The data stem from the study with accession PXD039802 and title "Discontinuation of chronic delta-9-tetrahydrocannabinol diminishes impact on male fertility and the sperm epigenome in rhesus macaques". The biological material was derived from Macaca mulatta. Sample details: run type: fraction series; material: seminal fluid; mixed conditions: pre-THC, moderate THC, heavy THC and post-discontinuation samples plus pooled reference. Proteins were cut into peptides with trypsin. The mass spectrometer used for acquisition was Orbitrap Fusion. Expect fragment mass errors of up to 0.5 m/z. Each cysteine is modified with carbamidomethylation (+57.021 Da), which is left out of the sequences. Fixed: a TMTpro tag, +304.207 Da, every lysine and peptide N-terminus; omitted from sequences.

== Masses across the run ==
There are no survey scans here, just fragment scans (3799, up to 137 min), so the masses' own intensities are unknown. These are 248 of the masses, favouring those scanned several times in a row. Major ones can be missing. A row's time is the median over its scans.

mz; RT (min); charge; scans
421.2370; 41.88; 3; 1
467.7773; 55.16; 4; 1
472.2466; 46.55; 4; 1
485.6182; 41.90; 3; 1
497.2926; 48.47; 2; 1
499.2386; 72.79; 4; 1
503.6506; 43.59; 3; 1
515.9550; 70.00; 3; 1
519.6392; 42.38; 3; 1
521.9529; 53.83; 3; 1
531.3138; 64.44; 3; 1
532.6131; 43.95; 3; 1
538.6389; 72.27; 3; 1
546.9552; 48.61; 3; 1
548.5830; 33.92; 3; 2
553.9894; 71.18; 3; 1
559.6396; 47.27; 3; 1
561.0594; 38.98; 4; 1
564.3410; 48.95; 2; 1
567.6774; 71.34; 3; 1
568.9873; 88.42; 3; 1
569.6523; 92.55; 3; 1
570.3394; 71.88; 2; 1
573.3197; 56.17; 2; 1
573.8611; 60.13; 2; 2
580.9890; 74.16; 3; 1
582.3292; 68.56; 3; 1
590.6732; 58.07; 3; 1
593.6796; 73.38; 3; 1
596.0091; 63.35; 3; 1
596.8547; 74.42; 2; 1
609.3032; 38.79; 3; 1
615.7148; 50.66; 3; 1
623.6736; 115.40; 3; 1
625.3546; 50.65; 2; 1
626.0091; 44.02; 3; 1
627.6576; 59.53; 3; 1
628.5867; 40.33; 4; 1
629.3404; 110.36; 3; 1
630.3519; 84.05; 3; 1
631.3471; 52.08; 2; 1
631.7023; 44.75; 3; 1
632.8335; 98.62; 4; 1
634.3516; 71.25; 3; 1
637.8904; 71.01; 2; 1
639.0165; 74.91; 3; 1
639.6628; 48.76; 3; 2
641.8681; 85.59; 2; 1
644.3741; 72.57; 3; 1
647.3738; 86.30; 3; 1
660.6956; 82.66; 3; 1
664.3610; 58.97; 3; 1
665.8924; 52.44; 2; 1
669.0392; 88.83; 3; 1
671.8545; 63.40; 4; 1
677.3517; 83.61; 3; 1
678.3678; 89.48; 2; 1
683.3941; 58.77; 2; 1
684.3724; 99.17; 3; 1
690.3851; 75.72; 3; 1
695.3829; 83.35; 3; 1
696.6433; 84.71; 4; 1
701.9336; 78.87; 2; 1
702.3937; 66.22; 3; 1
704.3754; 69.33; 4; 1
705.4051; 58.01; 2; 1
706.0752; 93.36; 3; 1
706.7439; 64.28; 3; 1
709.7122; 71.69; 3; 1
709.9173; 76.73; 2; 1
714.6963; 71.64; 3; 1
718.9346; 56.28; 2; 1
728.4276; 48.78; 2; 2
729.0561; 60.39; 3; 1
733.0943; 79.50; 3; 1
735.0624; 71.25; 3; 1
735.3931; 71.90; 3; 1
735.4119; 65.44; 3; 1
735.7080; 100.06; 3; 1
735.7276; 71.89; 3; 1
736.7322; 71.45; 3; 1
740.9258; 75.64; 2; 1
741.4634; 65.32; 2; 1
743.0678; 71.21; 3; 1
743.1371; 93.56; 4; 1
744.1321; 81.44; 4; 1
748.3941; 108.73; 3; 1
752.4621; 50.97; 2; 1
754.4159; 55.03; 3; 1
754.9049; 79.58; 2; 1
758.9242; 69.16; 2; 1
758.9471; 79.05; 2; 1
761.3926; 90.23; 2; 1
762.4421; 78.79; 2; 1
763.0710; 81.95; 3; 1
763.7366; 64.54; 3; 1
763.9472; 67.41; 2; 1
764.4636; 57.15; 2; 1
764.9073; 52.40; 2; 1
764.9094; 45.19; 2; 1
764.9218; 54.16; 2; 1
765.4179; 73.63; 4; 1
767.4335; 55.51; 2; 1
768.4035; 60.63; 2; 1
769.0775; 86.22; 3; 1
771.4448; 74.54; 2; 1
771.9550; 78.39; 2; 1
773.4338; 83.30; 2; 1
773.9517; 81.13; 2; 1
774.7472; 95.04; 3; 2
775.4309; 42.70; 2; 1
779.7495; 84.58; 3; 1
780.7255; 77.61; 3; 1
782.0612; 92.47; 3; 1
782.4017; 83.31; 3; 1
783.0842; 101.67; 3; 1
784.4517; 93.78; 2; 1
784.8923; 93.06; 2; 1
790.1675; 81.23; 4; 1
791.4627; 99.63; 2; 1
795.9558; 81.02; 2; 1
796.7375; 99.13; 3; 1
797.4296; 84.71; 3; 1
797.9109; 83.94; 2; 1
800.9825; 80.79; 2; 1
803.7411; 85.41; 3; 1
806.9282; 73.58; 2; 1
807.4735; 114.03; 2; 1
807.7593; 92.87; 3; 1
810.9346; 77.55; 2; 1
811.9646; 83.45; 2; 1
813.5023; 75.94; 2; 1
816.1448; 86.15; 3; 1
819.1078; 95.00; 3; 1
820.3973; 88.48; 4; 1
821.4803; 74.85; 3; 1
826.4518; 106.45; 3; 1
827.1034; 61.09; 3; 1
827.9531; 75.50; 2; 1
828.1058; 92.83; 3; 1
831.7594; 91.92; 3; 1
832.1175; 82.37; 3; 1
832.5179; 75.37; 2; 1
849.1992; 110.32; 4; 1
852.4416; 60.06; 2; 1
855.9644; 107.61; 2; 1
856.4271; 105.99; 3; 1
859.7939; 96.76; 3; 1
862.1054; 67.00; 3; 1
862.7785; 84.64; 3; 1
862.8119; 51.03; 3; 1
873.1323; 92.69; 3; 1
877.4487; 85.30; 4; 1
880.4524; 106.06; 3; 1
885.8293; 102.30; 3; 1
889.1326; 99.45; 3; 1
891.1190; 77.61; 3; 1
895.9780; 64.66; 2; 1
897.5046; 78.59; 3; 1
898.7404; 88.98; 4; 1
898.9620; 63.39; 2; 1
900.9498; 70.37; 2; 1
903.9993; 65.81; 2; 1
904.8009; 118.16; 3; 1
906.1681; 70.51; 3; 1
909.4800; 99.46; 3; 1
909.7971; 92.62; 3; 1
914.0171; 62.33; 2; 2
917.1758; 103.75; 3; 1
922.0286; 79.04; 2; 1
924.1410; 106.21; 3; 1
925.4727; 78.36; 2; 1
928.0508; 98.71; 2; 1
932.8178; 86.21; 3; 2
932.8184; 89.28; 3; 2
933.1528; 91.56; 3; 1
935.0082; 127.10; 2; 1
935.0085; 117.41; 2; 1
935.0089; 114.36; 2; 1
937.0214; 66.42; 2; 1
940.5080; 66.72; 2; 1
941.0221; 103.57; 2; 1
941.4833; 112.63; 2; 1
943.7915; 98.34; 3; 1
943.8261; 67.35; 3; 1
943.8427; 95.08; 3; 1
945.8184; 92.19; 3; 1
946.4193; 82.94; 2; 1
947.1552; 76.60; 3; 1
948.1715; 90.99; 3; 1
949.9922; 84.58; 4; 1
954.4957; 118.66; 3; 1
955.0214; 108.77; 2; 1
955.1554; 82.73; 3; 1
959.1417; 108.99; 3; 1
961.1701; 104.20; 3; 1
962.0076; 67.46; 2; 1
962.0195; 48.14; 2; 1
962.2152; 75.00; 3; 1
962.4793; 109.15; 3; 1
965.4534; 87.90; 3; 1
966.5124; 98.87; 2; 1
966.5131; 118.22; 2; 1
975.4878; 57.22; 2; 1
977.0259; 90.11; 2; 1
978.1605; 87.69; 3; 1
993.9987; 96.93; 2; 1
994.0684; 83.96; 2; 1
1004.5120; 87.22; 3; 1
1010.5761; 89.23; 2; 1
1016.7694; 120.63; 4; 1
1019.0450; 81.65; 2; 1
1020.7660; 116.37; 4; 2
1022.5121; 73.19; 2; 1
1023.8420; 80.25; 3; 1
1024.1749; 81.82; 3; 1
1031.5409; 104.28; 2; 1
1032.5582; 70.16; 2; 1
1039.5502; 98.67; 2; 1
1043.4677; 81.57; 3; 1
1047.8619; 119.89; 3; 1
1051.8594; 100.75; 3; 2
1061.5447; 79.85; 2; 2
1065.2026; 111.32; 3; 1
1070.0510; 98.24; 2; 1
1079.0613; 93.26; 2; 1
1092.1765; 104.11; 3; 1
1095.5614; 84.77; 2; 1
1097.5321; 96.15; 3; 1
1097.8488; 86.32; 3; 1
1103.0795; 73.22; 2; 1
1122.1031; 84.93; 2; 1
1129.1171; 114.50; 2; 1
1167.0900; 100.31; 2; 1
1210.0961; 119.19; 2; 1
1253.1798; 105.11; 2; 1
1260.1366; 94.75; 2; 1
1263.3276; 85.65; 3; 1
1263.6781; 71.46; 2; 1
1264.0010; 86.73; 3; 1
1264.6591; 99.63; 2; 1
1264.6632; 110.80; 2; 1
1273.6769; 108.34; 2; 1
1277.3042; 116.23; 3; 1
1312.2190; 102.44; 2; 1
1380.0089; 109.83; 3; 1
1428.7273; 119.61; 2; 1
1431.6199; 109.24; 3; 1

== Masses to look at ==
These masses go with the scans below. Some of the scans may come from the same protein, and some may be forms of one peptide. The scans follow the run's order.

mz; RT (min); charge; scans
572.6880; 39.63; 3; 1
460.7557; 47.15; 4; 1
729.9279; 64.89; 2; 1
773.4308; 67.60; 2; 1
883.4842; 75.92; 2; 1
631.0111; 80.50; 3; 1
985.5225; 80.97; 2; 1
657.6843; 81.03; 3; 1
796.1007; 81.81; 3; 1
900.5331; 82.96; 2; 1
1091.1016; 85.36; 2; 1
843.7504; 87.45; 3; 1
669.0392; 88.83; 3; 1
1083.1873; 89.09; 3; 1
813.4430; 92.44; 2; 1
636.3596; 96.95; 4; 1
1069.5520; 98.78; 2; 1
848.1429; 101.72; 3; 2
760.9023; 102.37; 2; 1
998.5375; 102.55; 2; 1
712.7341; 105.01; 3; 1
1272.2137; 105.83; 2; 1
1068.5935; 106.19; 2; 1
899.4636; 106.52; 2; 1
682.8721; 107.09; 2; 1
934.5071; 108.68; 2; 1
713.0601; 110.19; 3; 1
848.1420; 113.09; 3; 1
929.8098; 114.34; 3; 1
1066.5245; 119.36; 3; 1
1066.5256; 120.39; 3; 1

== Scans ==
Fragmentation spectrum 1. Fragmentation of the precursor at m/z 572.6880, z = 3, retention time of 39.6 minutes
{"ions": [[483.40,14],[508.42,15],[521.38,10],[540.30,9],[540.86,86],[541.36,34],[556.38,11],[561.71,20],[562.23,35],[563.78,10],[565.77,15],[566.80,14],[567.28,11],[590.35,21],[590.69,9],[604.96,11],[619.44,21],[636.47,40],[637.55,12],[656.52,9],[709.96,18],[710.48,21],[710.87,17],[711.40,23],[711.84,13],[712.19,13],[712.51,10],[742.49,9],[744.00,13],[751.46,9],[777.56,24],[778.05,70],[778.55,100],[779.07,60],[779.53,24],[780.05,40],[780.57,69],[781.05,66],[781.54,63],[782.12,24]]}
Proposed peptide: KVEDQGK [fairly confident]
From: Phosphoglycerate mutase (BPGM, I0FUG9)
Fragment ions: 540.86 [b4^2], 636.47 [y3], 508.42 [y2], 637.55 [y3 13C], 604.96 [b5^2], 751.46 [y4]

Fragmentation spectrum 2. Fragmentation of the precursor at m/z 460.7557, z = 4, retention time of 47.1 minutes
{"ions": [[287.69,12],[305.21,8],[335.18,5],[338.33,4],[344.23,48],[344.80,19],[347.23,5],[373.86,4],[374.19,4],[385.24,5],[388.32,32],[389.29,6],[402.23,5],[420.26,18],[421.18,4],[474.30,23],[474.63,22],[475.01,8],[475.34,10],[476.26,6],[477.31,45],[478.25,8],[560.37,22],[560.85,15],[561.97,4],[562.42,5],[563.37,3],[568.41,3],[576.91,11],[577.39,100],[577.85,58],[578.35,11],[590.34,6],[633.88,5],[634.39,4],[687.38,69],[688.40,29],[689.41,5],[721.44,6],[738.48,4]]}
Proposed peptide: DGPFKPDHYR [confident]
From: Adenosylhomocysteinase (AHCY, H9ES33)
Fragment ions: 577.39 [b5^2], 687.38 [y5], 344.23 [y5^2], 477.31 [b2], 688.40 [y5 13C], 474.30 [y9^3], 560.37 [y6^2], 420.26 [b1], 287.69 [b3^2], 475.34 [y3], 478.25 [b2 13C], 721.44 [b4], 590.34 [y4], 633.88 [y7^2], 338.33 [y2], 421.18 [b1 13C]

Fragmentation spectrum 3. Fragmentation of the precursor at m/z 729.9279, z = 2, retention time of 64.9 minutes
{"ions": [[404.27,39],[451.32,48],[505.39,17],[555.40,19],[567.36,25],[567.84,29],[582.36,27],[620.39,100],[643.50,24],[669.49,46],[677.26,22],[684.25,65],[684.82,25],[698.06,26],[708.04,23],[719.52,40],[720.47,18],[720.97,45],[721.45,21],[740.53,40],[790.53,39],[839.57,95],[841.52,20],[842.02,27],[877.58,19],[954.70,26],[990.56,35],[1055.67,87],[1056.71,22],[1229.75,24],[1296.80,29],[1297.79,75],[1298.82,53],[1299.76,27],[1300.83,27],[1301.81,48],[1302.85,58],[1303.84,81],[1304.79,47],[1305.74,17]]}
Proposed peptide: VTDVASMK [confident]
From: Phospholipase B-like (PLBD1, F6TC57)
Fragment ions: 620.39 [b3], 839.57 [y5], 1055.67 [y7], 451.32 [y1], 669.49 [y3], 720.97 [precursor-H2O^2], 719.52 [b4], 740.53 [y4], 790.53 [b5], 404.27 [b1], 990.56 [b7-H2O], 582.36 [y2], 954.70 [y6], 1056.71 [y7 13C], 877.58 [b6], 720.47 [b4 13C], 505.39 [b2]

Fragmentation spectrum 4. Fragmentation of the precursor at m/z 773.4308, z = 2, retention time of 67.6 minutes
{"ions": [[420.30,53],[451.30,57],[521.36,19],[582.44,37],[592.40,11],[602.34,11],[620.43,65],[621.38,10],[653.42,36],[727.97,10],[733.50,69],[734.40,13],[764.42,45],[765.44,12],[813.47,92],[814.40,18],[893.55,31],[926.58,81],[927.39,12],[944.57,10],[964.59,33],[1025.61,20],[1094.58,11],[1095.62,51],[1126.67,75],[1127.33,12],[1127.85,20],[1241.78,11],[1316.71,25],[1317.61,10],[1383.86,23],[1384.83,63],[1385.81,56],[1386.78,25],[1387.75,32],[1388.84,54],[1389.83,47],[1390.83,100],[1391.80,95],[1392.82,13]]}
Proposed peptide: DTVICAMK [confident]
From: Sperm acrosome membrane-associated protein 3 (EGK_08386, G7NGU9)
Fragment ions: 813.47 [y4], 926.58 [y5], 1126.67 [y7], 733.50 [b4], 620.43 [b3], 451.30 [y1], 420.30 [b1], 1095.62 [b7], 764.42 [precursor-H2O^2], 582.44 [y2], 653.42 [y3], 964.59 [b6], 893.55 [b5], 1025.61 [y6], 521.36 [b2], 814.40 [y4 13C], 734.40 [b4 13C], 927.39 [y5 13C], 592.40 [a3], 602.34 [b3-H2O], 621.38 [b3 13C]

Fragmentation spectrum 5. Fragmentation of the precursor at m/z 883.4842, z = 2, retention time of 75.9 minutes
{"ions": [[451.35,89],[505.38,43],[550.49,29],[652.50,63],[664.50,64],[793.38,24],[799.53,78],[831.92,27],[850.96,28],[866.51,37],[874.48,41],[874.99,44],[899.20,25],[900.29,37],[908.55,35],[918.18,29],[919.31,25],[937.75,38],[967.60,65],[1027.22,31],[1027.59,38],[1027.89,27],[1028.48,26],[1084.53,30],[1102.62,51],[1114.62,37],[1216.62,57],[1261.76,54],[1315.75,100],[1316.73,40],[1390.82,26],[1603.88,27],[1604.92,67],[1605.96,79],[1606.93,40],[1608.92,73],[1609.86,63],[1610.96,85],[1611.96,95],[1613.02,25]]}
Proposed peptide: AEFFSSENVK [confident]
From: C1GALT1-specific chaperone 1 (C1GALT1C1, F6TJI6)
Fragment ions: 1315.75 [b9], 451.35 [y1], 799.53 [b4], 967.60 [y6], 664.50 [y3], 652.50 [b3], 1216.62 [b8], 1261.76 [y8], 1102.62 [b7], 505.38 [b2], 874.48 [precursor-H2O^2], 1316.73 [b9 13C], 1114.62 [y7], 1084.53 [b7-H2O], 550.49 [y2], 1390.82 [y9], 793.38 [y4]

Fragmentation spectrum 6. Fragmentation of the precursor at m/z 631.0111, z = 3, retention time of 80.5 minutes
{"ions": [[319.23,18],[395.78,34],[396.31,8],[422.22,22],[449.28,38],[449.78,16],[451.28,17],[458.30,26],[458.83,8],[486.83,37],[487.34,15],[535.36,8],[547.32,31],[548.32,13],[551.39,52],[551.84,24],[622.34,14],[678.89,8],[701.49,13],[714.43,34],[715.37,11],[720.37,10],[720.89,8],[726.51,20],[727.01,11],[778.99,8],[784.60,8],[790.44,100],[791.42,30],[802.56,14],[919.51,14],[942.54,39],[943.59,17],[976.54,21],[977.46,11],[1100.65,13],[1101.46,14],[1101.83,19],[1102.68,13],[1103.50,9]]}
Proposed peptide: SLPVTLGEPASISCR [confident]
From: IGKV2-104*01 (IGKV2-104, A0AA48PA65)
Fragment ions: 790.44 [y7], 551.39 [b8^2], 486.83 [b7^2], 395.78 [y7^2], 791.42 [y7 13C], 422.22 [y3], 976.54 [y9], 726.51 [b12-H2O^2], 1101.83 [b8], 451.28 [y8-H2O^2], 919.51 [y8], 802.56 [b5], 622.34 [y5], 701.49 [b4], 1102.68 [b8 13C], 977.46 [y9 13C], 678.89 [b11^2], 784.60 [b5-H2O], 778.99 [b13^2], 535.36 [y4]

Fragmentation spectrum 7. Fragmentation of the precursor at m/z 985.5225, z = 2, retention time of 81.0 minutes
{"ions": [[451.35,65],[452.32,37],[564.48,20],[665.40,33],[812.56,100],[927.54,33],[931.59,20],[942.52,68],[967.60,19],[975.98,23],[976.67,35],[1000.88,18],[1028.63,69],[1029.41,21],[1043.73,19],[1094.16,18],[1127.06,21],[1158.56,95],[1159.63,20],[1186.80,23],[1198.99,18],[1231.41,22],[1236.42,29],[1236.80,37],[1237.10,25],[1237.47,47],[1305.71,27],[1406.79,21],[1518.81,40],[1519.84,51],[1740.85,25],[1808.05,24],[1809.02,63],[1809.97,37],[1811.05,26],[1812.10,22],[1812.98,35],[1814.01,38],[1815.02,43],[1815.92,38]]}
Proposed peptide: FSGSGSDTDFTLK [confident]
From: IGKV2-104*01 (IGKV2-104, A0AA48PA65)
Fragment ions: 812.56 [y4], 1158.56 [b9], 1028.63 [y6], 942.52 [b7], 451.35 [y1], 1519.84 [b12], 1518.81 [y12], 976.67 [precursor-H2O^2], 665.40 [y3 or b4-H2O], 927.54 [y5], 1305.71 [b10], 1406.79 [b11], 564.48 [y2], 1159.63 [b9 13C], 1043.73 [b8]

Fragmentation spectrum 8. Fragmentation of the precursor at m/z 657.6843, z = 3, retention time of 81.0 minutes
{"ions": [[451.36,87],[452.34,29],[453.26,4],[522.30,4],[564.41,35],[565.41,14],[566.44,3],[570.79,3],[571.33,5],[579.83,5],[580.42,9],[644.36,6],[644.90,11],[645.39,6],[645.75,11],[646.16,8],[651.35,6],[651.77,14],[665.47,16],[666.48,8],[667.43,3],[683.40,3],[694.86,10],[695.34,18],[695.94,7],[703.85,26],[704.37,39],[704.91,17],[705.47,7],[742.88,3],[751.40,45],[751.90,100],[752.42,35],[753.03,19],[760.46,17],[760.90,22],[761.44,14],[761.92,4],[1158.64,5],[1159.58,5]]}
Proposed peptide: FSGSGSDTDFTLK isolated at M+1 [confident]
From: IGKV2-104*01 (IGKV2-104, A0AA48PA65)
Fragment ions: 451.36 [y1], 564.41 [y2], 703.85 [b11^2], 665.47 [y3], 651.77 [precursor-H2O^3], 565.41 [y2 13C], 694.86 [b11-H2O^2], 666.48 [y3 13C], 579.83 [b9^2], 1158.64 [b9], 683.40 [b4], 570.79 [b9-H2O^2]

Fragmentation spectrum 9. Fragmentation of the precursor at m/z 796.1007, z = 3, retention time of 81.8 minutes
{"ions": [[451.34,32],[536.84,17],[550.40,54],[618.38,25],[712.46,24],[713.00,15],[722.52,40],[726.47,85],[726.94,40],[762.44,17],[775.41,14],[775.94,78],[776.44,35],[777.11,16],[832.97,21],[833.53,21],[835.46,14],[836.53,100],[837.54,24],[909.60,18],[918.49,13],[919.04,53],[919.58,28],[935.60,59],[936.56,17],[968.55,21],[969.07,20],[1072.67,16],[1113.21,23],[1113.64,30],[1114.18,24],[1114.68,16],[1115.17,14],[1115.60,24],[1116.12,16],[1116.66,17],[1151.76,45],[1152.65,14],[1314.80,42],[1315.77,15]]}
Proposed peptide: VTQEFLEYHVNGDVK [confident]
From: Alpha-mannosidase (EGK_15552, G7MSI5)
Fragment ions: 836.53 [y5], 726.47 [b9^2], 775.94 [b10^2], 935.60 [y6], 550.40 [y2], 919.04 [b13^2], 1151.76 [b7], 1314.80 [b8], 722.52 [y4], 451.34 [y1], 618.38 [y8^2], 837.54 [y5 13C], 968.55 [b14^2], 832.97 [b11^2], 909.60 [b5], 762.44 [b4], 936.56 [y6 13C], 536.84 [y7^2], 1072.67 [y7], 1315.77 [b8 13C], 1152.65 [b7 13C]

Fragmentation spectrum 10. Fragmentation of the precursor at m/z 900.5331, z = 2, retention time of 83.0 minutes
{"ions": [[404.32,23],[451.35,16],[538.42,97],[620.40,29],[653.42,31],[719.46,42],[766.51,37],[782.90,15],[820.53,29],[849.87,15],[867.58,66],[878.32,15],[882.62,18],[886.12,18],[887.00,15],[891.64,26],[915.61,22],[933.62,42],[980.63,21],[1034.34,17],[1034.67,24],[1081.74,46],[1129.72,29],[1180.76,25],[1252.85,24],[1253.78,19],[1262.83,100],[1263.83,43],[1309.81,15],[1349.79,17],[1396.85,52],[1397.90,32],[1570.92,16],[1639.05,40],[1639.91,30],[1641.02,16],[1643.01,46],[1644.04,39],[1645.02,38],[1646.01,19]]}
Proposed peptide: VSEVTLTLDSK [confident]
From: Protein-glutamine gamma-glutamyltransferase 4 (TGM4, A0A5F8AHV0)
Fragment ions: 1262.83 [b9], 538.42 [y2], 867.58 [y5], 1396.85 [y10], 1081.74 [y7], 1263.83 [b9 13C], 719.46 [b4], 933.62 [b6], 766.51 [y4], 1397.90 [y10 13C], 653.42 [y3], 1129.72 [b8-H2O], 820.53 [b5], 620.40 [b3], 891.64 [precursor-H2O^2], 1180.76 [y8], 1034.67 [b7], 404.32 [b1], 915.61 [b6-H2O], 980.63 [y6], 1349.79 [b10], 451.35 [y1], 1309.81 [y9]

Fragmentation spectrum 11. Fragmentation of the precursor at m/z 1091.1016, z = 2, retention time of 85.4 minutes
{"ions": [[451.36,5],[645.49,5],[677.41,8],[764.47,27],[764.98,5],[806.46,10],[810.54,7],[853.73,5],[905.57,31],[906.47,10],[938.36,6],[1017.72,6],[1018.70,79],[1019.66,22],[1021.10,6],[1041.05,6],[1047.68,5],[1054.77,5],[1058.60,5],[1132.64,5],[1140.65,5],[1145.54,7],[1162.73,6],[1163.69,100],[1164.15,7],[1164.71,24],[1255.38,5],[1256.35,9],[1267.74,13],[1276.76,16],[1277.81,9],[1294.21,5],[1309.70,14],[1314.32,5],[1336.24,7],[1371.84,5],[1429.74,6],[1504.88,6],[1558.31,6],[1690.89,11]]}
Proposed peptide: WSVEVIPQQTEEK [confident]
From: Diacylglycerol kinase (DGKA, A0A1D5Q1X3)
Fragment ions: 1163.69 [y7], 1018.70 [b6], 905.57 [b5], 1019.66 [b6 13C], 1276.76 [y8], 1690.89 [y12], 806.46 [b4], 906.47 [b5 13C], 1277.81 [y8 13C], 677.41 [b3], 1145.54 [y7-H2O], 810.54 [y4], 1504.88 [y10], 451.36 [y1], 1371.84 [b9]

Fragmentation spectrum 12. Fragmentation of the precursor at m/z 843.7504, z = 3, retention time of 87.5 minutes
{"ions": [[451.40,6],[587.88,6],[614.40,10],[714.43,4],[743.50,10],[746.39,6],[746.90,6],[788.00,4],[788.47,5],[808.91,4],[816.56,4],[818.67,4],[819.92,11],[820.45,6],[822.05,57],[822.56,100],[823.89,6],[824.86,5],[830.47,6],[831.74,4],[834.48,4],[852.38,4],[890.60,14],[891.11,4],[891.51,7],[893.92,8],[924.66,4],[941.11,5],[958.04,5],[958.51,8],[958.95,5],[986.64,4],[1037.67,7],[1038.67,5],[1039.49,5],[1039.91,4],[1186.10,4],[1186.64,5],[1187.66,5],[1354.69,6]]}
Proposed peptide: M(ox)VWDSQASEHFFEYK isolated at M+1 [fairly confident]
From: Chitinase domain-containing protein 1 (CHID1, A0A5F8AK73)
Fragment ions: 890.60 [y4], 819.92 [b11^2], 614.40 [y2], 743.50 [y3], 1037.67 [y5], 451.40 [y1], 746.39 [b10^2], 587.88 [y6^2], 1354.69 [b9], 958.04 [b13^2], 1038.67 [y5 13C], 852.38 [b4], 834.48 [b4-H2O]

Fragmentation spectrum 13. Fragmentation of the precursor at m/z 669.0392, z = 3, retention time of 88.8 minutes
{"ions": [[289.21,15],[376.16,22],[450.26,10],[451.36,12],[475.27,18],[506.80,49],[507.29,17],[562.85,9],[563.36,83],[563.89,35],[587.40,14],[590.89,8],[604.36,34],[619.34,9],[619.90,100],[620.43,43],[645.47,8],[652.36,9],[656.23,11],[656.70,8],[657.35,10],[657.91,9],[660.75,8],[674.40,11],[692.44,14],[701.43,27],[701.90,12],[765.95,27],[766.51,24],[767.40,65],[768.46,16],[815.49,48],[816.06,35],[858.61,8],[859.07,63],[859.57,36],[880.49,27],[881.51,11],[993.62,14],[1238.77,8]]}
Proposed peptide: PGQSPQLLIYEVSNR [confident]
From: IGKV2-104*01 (IGKV2-104, A0AA48PA65)
Fragment ions: 619.90 [b9^2], 563.36 [b8^2], 767.40 [y6], 859.07 [b13^2], 506.80 [b7^2], 815.49 [b12^2], 604.36 [y5], 765.95 [b11^2], 880.49 [y7], 376.16 [y3], 475.27 [y4], 768.46 [y6 13C], 289.21 [y2], 993.62 [y8], 587.40 [b3], 692.44 [b10-H2O^2], 674.40 [b4], 450.26 [b6^2], 1238.77 [b9]

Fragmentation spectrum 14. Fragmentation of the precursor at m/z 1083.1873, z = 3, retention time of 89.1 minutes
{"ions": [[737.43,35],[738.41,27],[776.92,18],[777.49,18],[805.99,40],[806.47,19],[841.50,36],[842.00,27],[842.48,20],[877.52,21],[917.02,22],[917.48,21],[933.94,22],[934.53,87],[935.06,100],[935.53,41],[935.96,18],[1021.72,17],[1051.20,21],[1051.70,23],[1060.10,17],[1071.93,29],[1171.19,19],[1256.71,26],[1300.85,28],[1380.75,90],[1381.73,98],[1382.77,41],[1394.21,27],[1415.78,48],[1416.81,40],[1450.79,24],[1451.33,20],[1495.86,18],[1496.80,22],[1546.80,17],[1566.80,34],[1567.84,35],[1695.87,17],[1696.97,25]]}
Proposed peptide: FTSGFNTAAVDHEADGSTNNGIFQISSR [fairly confident]
From: Sperm acrosome membrane-associated protein 3 (EGK_08386, G7NGU9)
Fragment ions: 1380.75 [y13], 934.53 [b15^2], 1415.78 [b11], 1416.81 [b11 13C], 841.50 [b13^2], 1567.84 [y15 13C], 737.43 [y6], 1566.80 [y15], 1300.85 [b10], 917.02 [y17^2], 1171.19 [b20^2], 776.92 [b12^2], 1495.86 [y14], 1695.87 [y16], 1021.72 [y9]

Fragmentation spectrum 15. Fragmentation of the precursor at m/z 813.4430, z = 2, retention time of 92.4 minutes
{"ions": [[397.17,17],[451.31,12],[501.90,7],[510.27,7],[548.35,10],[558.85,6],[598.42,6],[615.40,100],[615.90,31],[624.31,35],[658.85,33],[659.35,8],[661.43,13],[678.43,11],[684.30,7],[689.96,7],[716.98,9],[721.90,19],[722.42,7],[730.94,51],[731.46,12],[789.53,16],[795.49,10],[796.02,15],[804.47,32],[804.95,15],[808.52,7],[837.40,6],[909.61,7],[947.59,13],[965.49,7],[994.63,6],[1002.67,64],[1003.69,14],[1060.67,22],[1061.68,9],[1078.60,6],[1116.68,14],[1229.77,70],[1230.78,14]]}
Proposed peptide: TAALQNVNISGSF [confident]
From: Protein-glutamine gamma-glutamyltransferase 4 (TGM4, A0A5F8AHV0)
Fragment ions: 1229.77 [b9], 1002.67 [b7], 624.31 [y6], 804.47 [precursor-H2O^2], 1060.67 [y10-H2O], 397.17 [y4], 789.53 [b5], 1003.69 [b7 13C], 1116.68 [b8], 1230.78 [b9 13C], 661.43 [b4], 548.35 [b3], 1061.68 [y10-H2O 13C], 510.27 [y5], 965.49 [y9], 1078.60 [y10], 837.40 [y8]

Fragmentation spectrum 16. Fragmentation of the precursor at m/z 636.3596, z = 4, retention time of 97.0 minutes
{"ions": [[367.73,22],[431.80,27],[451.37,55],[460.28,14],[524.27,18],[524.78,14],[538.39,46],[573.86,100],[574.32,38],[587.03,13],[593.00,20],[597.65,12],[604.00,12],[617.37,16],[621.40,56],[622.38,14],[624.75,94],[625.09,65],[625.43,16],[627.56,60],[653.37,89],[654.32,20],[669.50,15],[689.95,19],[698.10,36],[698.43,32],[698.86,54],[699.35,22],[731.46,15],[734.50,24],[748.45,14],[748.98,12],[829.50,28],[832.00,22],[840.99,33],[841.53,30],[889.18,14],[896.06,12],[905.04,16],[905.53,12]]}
Relative to scan 10, this peptide measures about 742.36 Da heavier. Recurring here: scan 10's y1, y2 and y3.
Proposed peptide: TSQIQGQVSEVTLTLDSK [fairly confident]
From: Protein-glutamine gamma-glutamyltransferase 4 (TGM4, A0A5F8AHV0)
Fragment ions: 653.37 [y3], 621.40 [b3], 451.37 [y1], 698.86 [y10^2], 538.39 [y2], 840.99 [y13^2], 829.50 [b13-H2O^2], 734.50 [b4], 654.32 [y3 13C], 905.04 [y14^2], 617.37 [b9^2], 731.46 [b11^2], 748.45 [y11^2 or y4-H2O], 889.18 [b14^2], 622.38 [b3 13C]

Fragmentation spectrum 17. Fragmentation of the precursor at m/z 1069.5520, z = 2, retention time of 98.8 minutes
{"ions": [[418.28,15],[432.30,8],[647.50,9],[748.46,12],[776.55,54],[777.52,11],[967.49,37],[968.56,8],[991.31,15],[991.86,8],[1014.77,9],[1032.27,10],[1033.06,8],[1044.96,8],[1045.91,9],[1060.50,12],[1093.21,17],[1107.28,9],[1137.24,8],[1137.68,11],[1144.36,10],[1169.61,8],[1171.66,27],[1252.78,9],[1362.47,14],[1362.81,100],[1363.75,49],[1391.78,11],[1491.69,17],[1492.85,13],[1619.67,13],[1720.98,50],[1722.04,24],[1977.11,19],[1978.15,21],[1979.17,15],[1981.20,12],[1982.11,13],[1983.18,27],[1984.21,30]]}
Proposed peptide: ITQEPQGLGYWEAWR [confident]
From: Sperm acrosome membrane-associated protein 3 (EGK_08386, G7NGU9)
Fragment ions: 1362.81 [y11], 776.55 [b4], 1720.98 [y14], 1363.75 [y11 13C], 967.49 [y7], 1171.66 [b8], 1722.04 [y14 13C], 1491.69 [y12], 418.28 [b1], 1619.67 [y13], 1492.85 [y12 13C], 748.46 [a4], 1060.50 [precursor-H2O^2], 1137.68 [y9], 1391.78 [b10], 777.52 [b4 13C], 647.50 [b3], 968.56 [y7 13C], 432.30 [y3]

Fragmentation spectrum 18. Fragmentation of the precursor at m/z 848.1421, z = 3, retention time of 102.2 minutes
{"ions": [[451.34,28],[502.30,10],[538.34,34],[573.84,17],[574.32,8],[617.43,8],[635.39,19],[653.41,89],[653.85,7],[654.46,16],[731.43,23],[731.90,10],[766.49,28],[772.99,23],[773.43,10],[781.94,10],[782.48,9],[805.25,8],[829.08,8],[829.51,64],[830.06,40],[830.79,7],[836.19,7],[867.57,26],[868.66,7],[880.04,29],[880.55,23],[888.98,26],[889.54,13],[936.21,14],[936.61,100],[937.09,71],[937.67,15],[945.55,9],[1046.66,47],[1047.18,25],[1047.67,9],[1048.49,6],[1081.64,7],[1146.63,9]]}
Same neutral mass as scan 16, at another charge, but 5 min later. Recurring here: that scan's b9^2, b11^2, b14^2, y1, y2 and y3.
Proposed peptide: TSQIQGQVSEVTLTLDSK [fairly confident]
From: Protein-glutamine gamma-glutamyltransferase 4 (TGM4, A0A5F8AHV0)
Fragment ions: 936.61 [b15-H2O^2], 653.41 [y3], 829.51 [b13-H2O^2], 1046.66 [b17^2], 538.34 [y2], 880.04 [b14-H2O^2], 451.34 [y1], 766.49 [y4], 867.57 [y5], 888.98 [b14^2], 772.99 [b12-H2O^2], 731.43 [b11^2], 635.39 [y3-H2O], 781.94 [b12^2], 1146.63 [b8], 945.55 [b15^2], 617.43 [b9^2], 1081.64 [y7], 868.66 [y5 13C]

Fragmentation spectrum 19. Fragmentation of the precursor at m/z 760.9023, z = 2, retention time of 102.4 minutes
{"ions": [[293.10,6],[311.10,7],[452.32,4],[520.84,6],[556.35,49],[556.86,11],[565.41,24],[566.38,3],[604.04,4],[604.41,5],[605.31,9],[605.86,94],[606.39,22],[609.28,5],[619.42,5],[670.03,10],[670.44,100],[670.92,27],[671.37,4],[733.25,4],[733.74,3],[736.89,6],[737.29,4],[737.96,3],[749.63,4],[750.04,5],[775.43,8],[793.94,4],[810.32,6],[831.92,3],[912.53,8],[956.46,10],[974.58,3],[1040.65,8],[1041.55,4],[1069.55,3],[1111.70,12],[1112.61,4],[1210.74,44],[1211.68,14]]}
Proposed peptide: FLPSYQAVEY [confident]
From: N(4)-(Beta-N-acetylglucosaminyl)-L-asparaginase (AGA, H9EXP4)
Fragment ions: 1210.74 [b8], 565.41 [b2], 1211.68 [b8 13C], 1111.70 [b7], 956.46 [y8], 912.53 [b5], 1040.65 [b6], 311.10 [y2], 293.10 [y2-H2O], 609.28 [y5], 1112.61 [b7 13C], 452.32 [b1], 749.63 [b4], 1041.55 [b6 13C], 1069.55 [y9], 566.38 [b2 13C]

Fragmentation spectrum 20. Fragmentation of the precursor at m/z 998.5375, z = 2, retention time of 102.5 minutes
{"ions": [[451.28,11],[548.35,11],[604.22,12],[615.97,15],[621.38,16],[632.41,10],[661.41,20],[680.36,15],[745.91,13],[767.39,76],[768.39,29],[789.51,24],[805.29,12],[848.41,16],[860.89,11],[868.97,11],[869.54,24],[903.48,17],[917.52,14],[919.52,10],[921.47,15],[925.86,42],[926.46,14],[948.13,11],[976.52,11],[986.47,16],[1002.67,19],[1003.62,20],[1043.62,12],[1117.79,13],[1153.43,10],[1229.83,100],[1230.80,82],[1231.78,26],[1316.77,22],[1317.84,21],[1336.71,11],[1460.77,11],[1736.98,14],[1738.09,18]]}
Compared with scan 15, this peptide measures about 370.19 Da heavier. The peaks in common include scan 15's b3, b4, b5, b7 and b9. Shifted by that mass: that scan's y4 to 767.39 (y7 here).
Proposed peptide: TAALQNVNISGSFELQ [confident]
From: Protein-glutamine gamma-glutamyltransferase 4 (TGM4, A0A5F8AHV0)
Fragment ions: 1229.83 [b9], 1230.80 [b9 13C], 767.39 [y7], 768.39 [y7 13C], 789.51 [b5], 1316.77 [b10], 1317.84 [b10 13C], 661.41 [b4], 1002.67 [b7], 1738.09 [b14 13C], 903.48 [b6], 680.36 [y6], 1736.98 [b14], 548.35 [b3], 1460.77 [b12], 976.52 [y9-H2O]

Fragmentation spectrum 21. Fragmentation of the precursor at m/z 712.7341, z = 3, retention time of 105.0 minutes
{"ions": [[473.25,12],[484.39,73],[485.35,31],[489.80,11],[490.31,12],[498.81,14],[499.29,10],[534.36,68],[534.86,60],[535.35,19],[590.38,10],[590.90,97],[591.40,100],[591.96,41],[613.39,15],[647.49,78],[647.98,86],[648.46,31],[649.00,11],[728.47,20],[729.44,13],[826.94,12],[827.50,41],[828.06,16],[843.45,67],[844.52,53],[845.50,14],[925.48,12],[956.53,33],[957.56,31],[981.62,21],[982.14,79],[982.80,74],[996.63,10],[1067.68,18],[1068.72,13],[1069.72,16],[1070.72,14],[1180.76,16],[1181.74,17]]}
Proposed peptide: TYINSLAILDDEPVIR [fairly confident]
From: Protein-glutamine gamma-glutamyltransferase 4 (TGM4, A0A5F8AHV0)
Fragment ions: 590.90 [b8^2], 647.49 [b9^2], 484.39 [y4], 843.45 [y7], 956.53 [y8], 485.35 [y4 13C], 981.62 [b15^2], 728.47 [y6], 1067.68 [b7], 1180.76 [b8], 1069.72 [y9], 613.39 [y5], 498.81 [b6^2], 1070.72 [y9 13C], 1068.72 [b7 13C], 826.94 [b12^2], 925.48 [b14^2], 996.63 [b6]

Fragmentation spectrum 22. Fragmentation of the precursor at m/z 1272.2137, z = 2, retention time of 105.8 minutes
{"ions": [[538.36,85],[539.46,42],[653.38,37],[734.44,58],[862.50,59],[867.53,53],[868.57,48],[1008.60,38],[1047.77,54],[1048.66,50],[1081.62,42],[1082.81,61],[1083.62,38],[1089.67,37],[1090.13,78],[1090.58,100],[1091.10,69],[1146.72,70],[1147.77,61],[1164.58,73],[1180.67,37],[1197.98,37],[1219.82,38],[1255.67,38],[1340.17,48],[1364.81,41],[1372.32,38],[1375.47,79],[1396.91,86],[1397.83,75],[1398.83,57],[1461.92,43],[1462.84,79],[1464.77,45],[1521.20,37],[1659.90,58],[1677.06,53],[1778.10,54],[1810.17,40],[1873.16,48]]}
Proposed peptide: TSQIQGQVSEVTLTLDSK isolated at M+1 [fairly confident]
From: Protein-glutamine gamma-glutamyltransferase 4 (TGM4, A0A5F8AHV0)
Fragment ions: 1396.91 [y10], 538.36 [y2], 1397.83 [y10 13C], 1146.72 [b8], 1147.77 [b8 13C], 862.50 [b5], 734.44 [b4], 867.53 [y5], 1461.92 [b11], 1081.62 [y7], 1180.67 [y8], 653.38 [y3]

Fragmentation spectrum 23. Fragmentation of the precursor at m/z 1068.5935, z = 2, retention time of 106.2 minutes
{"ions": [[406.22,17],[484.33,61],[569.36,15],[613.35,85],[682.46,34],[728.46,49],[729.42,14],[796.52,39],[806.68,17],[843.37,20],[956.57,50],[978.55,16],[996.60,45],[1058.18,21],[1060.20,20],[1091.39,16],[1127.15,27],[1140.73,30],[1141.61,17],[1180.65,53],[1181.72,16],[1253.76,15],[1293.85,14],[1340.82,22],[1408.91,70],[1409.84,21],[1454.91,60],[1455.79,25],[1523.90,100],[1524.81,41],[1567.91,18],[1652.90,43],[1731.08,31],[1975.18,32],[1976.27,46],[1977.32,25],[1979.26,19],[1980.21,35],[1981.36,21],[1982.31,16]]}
Same neutral mass as scan 21, at another charge. Shared peaks include that scan's b6, b8, y4, y5, y6, y7 and y8.
Proposed peptide: TYINSLAILDDEPVIR [confident]
From: Protein-glutamine gamma-glutamyltransferase 4 (TGM4, A0A5F8AHV0)
Fragment ions: 1523.90 [b11], 613.35 [y5], 1408.91 [b10], 484.33 [y4], 1454.91 [y13], 1180.65 [b8], 956.57 [y8], 728.46 [y6], 996.60 [b6], 1652.90 [b12], 1524.81 [b11 13C], 796.52 [b4], 682.46 [b3], 1731.08 [y15], 1140.73 [y10], 1455.79 [y13 13C], 1340.82 [y12], 1409.84 [b10 13C], 843.37 [y7], 1567.91 [y14], 1141.61 [y10 13C], 406.22 [b1], 1181.72 [b8 13C], 978.55 [b6-H2O], 569.36 [b2], 1253.76 [y11], 729.42 [y6 13C], 1293.85 [b9]

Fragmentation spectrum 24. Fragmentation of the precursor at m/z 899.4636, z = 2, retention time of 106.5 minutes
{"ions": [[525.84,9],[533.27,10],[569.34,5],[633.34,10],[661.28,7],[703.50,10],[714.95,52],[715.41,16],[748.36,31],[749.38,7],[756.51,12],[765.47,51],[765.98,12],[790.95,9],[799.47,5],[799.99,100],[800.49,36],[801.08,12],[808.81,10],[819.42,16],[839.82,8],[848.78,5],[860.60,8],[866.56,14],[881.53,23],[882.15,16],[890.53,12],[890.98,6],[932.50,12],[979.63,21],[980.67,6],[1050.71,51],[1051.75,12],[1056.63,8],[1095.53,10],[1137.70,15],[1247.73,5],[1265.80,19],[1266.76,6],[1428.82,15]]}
Proposed peptide: VADIYLASQYTSY [confident]
From: Phospholipase B-like (PLBD1, F6TC57)
Fragment ions: 1050.71 [b7], 748.36 [y6], 979.63 [b6], 1265.80 [b9], 819.42 [y7], 1428.82 [b10], 1137.70 [b8], 866.56 [b5], 890.53 [precursor-H2O^2], 1051.75 [b7 13C], 932.50 [y8], 703.50 [b4], 533.27 [y4], 1095.53 [y9], 661.28 [y5], 749.38 [y6 13C], 980.67 [b6 13C], 1266.76 [b9 13C], 1247.73 [b9-H2O]

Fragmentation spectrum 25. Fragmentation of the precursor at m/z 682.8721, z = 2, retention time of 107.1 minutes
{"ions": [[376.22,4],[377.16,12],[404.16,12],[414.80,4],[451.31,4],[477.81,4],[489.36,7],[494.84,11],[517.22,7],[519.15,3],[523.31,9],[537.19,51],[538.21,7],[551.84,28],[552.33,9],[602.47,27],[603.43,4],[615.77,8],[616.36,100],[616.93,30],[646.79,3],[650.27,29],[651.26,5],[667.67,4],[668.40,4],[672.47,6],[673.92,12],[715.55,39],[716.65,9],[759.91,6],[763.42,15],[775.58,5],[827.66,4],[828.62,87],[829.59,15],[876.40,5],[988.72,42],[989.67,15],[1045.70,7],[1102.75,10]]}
Proposed peptide: ALLLLCGGED [confident]
From: Annexin (ANXA5, A0A1D5Q264)
Fragment ions: 828.62 [b5], 537.19 [y5], 988.72 [b6], 715.55 [b4], 650.27 [y6], 602.47 [b3], 829.59 [b5 13C], 763.42 [y7], 673.92 [precursor-H2O^2], 377.16 [y4], 1102.75 [b8], 716.65 [b4 13C], 489.36 [b2], 1045.70 [b7], 538.21 [y5 13C], 876.40 [y8], 651.26 [y6 13C], 603.43 [b3 13C], 376.22 [b1], 519.15 [y5-H2O]

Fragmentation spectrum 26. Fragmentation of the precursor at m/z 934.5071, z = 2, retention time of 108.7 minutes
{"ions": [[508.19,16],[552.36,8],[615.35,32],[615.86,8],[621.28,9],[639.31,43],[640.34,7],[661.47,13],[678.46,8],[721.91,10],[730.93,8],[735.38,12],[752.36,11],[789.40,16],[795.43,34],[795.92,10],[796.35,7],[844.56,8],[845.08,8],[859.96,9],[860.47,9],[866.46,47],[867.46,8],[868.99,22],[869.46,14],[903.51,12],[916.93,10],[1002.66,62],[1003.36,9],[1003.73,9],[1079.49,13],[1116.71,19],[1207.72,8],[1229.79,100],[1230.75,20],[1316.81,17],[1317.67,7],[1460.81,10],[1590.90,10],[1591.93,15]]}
Relative to scan 20, this peptide measures about 128.06 Da lighter. Recurring here: that scan's b4, b5, b6, b7, b9, b10 and b12. Shifted by that mass: scan 20's y6 to 552.36 (y5 here), y7 to 639.31 (y6 here).
Proposed peptide: TAALQNVNISGSFEL [confident]
From: Protein-glutamine gamma-glutamyltransferase 4 (TGM4, A0A5F8AHV0)
Fragment ions: 1229.79 [b9], 1002.66 [b7], 866.46 [y8], 639.31 [y6], 1230.75 [b9 13C], 1116.71 [b8], 1316.81 [b10], 789.40 [b5], 1079.49 [y10], 661.47 [b4], 903.51 [b6], 752.36 [y7], 1590.90 [b13-NH3], 1460.81 [b12], 621.28 [y6-H2O], 1207.72 [y11], 552.36 [y5], 867.46 [y8 13C], 640.34 [y6 13C], 1317.67 [b10 13C]

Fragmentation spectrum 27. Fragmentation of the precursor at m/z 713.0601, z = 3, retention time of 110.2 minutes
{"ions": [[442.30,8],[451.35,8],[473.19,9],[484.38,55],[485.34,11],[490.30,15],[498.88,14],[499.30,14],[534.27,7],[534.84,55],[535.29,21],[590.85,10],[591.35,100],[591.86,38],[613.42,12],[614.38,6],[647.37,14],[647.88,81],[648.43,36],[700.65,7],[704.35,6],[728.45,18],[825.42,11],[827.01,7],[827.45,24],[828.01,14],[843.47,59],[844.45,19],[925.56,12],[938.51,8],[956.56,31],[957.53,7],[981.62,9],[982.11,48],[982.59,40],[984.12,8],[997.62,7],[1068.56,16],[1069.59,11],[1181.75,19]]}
Against scan 21, this peptide measures about 0.98 Da heavier. The peaks in common include scan 21's b9^2, b14^2, b15^2, y4, y5, y6, y7 and y8.
Proposed peptide: TYIN(deam)SLAILDDEPVIR [leaning]
From: Protein-glutamine gamma-glutamyltransferase 4 (TGM4, A0A5F8AHV0), if the peptide is right
Fragment ions: 591.35 [b8^2], 647.88 [b9^2], 843.47 [y7], 484.38 [y4], 982.11 [b15^2], 956.56 [y8], 827.45 [b12^2], 535.29 [y9^2], 1181.75 [b8], 844.45 [y7 13C], 728.45 [y6], 1068.56 [b7], 499.30 [b6^2], 613.42 [y5], 925.56 [b14^2], 825.42 [y7-H2O], 485.34 [y4 13C], 938.51 [y8-H2O], 997.62 [b6], 957.53 [y8 13C], 614.38 [y5 13C]

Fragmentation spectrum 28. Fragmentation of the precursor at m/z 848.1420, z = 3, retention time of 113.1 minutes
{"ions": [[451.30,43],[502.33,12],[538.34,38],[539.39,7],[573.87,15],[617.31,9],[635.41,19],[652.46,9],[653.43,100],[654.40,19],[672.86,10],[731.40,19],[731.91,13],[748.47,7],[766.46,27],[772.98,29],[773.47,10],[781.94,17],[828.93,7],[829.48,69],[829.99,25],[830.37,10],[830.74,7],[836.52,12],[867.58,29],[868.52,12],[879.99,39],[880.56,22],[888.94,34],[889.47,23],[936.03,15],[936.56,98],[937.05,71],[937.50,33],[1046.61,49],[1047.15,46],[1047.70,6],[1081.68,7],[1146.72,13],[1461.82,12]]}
The same precursor as scan 18, but 11 min later. Shared peaks include that scan's b14^2, b17^2, y1, y2, y3, y4, y5 and y7.
Proposed peptide: TSQIQGQVSEVTLTLDSK [fairly confident]
From: Protein-glutamine gamma-glutamyltransferase 4 (TGM4, A0A5F8AHV0)
Fragment ions: 653.43 [y3], 936.56 [b15-H2O^2], 829.48 [b13-H2O^2], 1046.61 [b17^2], 451.30 [y1], 879.99 [b14-H2O^2], 538.34 [y2], 888.94 [b14^2], 867.58 [y5], 772.98 [b12-H2O^2], 766.46 [y4], 731.40 [b11^2], 654.40 [y3 13C], 635.41 [y3-H2O], 781.94 [b12^2], 573.87 [b8^2], 1146.72 [b8], 868.52 [y5 13C], 1461.82 [b11], 672.86 [b10-H2O^2], 617.31 [b9^2], 539.39 [y2 13C], 1081.68 [y7]

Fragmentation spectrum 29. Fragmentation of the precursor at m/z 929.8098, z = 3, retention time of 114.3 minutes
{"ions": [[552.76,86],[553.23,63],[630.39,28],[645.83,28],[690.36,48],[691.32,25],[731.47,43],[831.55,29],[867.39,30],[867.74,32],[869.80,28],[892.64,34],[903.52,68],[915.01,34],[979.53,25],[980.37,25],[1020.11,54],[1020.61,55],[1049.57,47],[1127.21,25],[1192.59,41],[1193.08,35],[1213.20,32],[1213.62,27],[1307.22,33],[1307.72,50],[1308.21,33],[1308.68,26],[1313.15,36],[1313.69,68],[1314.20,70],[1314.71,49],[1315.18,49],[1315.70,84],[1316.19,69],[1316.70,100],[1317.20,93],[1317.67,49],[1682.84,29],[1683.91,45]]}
Proposed peptide: VLN(deam)SIFFELEADEREPTESTR [doubtful]
From: Angiotensinogen (AGT, G7MFR4), if the peptide is right
Fragment ions: 552.76 [y9^2], 690.36 [y6], 1049.57 [b15^2], 1683.91 [b12], 1192.59 [y20^2], 1307.22 [b20^2], 1213.20 [b18^2], 831.55 [y14^2], 645.83 [y11^2], 691.32 [y6 13C], 1127.21 [y19-H2O^2], 979.53 [b6]

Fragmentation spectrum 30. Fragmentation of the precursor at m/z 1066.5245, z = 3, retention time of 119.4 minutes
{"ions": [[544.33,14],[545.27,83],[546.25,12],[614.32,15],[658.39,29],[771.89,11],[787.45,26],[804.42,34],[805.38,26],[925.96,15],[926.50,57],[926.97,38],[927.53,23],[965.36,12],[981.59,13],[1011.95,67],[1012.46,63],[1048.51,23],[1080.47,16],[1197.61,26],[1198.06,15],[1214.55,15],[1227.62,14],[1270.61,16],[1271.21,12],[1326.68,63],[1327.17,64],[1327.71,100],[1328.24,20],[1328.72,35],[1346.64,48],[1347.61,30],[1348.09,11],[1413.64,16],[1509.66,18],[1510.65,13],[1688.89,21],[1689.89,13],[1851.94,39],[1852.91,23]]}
Proposed peptide: EIM(ox)ASEVFVSFQYPEFSVELPN(deam)TGR [leaning]
From: Protein-glutamine gamma-glutamyltransferase 4 (TGM4, A0A5F8AHV0), if the peptide is right
Fragment ions: 545.27 [y5], 1327.17 [b20^2], 1326.68 [b9], 926.50 [b13^2], 1346.64 [y12], 1851.94 [b13], 1347.61 [y12 13C], 658.39 [y6], 787.45 [y7], 1852.91 [b13 13C], 1688.89 [b12], 1509.66 [y13], 1270.61 [b19^2], 1413.64 [b10], 1080.47 [b7], 614.32 [b8^2], 1227.62 [b8], 1689.89 [b12 13C], 981.59 [b6], 1510.65 [y13 13C], 546.25 [y5 13C]

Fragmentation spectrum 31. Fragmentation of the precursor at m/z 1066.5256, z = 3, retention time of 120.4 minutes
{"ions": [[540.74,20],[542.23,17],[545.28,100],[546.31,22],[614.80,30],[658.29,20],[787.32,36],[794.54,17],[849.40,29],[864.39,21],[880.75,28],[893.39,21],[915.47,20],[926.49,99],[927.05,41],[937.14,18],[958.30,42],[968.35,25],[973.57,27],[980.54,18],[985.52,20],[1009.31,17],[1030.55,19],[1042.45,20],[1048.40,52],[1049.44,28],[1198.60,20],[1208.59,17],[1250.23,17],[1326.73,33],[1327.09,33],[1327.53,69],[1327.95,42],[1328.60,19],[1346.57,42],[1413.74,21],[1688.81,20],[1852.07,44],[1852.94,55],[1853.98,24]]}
Proposed peptide: EIM(ox)ASEVFVSFQYPEFSVELPN(deam)TGR [fairly confident]
From: Protein-glutamine gamma-glutamyltransferase 4 (TGM4, A0A5F8AHV0)
Fragment ions: 545.28 [y5], 926.49 [b13^2], 1327.53 [b20^2], 1852.94 [b13 13C], 1852.07 [b13], 1346.57 [y12], 787.32 [y7], 1326.73 [b9], 973.57 [y9], 546.31 [y5 13C], 1413.74 [b10], 893.39 [y15^2], 658.29 [y6], 1688.81 [b12], 1030.55 [b15-H2O^2]

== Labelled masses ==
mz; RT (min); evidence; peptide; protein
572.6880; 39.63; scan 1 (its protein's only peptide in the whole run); KVEDQGK; BPGM (rests on one peptide)
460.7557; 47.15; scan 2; DGPFKPDHYR; AHCY
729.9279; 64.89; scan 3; VTDVASMK; PLBD1
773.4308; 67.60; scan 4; DTVICAMK; Sperm acrosome membrane-associated protein 3 (G7NGU9)
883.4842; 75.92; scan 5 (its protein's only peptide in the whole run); AEFFSSENVK; C1GALT1C1 (rests on one peptide)
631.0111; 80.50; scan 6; SLPVTLGEPASISCR; IGKV2-104
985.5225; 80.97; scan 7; FSGSGSDTDFTLK; IGKV2-104
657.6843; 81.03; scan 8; FSGSGSDTDFTLK isolated at M+1; IGKV2-104
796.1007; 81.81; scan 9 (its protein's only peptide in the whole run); VTQEFLEYHVNGDVK; Alpha-mannosidase (G7MSI5) (rests on one peptide)
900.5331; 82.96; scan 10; VSEVTLTLDSK; TGM4
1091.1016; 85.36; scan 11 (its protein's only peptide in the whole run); WSVEVIPQQTEEK; DGKA (rests on one peptide)
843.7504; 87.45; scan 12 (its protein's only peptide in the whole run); M(ox)VWDSQASEHFFEYK isolated at M+1; CHID1 (rests on one peptide)
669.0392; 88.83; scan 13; PGQSPQLLIYEVSNR; IGKV2-104
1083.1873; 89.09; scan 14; FTSGFNTAAVDHEADGSTNNGIFQISSR; Sperm acrosome membrane-associated protein 3 (G7NGU9)
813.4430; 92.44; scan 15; TAALQNVNISGSF; TGM4
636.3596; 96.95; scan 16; TSQIQGQVSEVTLTLDSK; TGM4
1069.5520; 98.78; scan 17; ITQEPQGLGYWEAWR; Sperm acrosome membrane-associated protein 3 (G7NGU9)
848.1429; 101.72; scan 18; TSQIQGQVSEVTLTLDSK; TGM4
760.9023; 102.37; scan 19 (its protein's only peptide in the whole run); FLPSYQAVEY; AGA (rests on one peptide)
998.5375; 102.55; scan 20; TAALQNVNISGSFELQ; TGM4
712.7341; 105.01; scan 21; TYINSLAILDDEPVIR; TGM4
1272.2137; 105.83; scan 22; TSQIQGQVSEVTLTLDSK isolated at M+1; TGM4
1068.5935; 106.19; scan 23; TYINSLAILDDEPVIR; TGM4
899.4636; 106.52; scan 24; VADIYLASQYTSY; PLBD1
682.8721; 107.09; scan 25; ALLLLCGGED; ANXA5
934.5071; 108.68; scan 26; TAALQNVNISGSFEL; TGM4
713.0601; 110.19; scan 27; TYIN(deam)SLAILDDEPVIR (uncertain); TGM4, if the peptide is right
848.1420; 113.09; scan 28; TSQIQGQVSEVTLTLDSK; TGM4
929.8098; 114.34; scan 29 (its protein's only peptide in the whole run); VLN(deam)SIFFELEADEREPTESTR (only a guess); AGT, if the peptide is right (rests on one peptide)
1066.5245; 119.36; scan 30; EIM(ox)ASEVFVSFQYPEFSVELPN(deam)TGR (uncertain); TGM4, if the peptide is right
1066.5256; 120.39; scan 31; EIM(ox)ASEVFVSFQYPEFSVELPN(deam)TGR; TGM4

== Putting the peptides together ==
- Scans 3 and 24: 2 peptides of Phospholipase B-like (PLBD1, F6TC57). These scans cover residues 444-451 and 494-506 of its 553 residues.
- Scans 4, 14 and 17: 3 peptides of Sperm acrosome membrane-associated protein 3 (EGK_08386, G7NGU9). These scans cover residues 121-148 and 176-198 of its 215 residues.
- Scans 6, 7, 8 and 13: 3 peptides of IGKV2-104*01 (IGKV2-104, A0AA48PA65). These scans cover residues 30-44, 66-80 and 88-100 of its 122 residues.
- Scans 10, 15, 16, 18, 20, 21, 22, 23, 26, 28 and 31: 7 peptides of Protein-glutamine gamma-glutamyltransferase 4 (TGM4, A0A5F8AHV0). These scans cover residues 498-513, 529-562 and 574-598 of its 684 residues. Scans 27 and 30 may belong here too.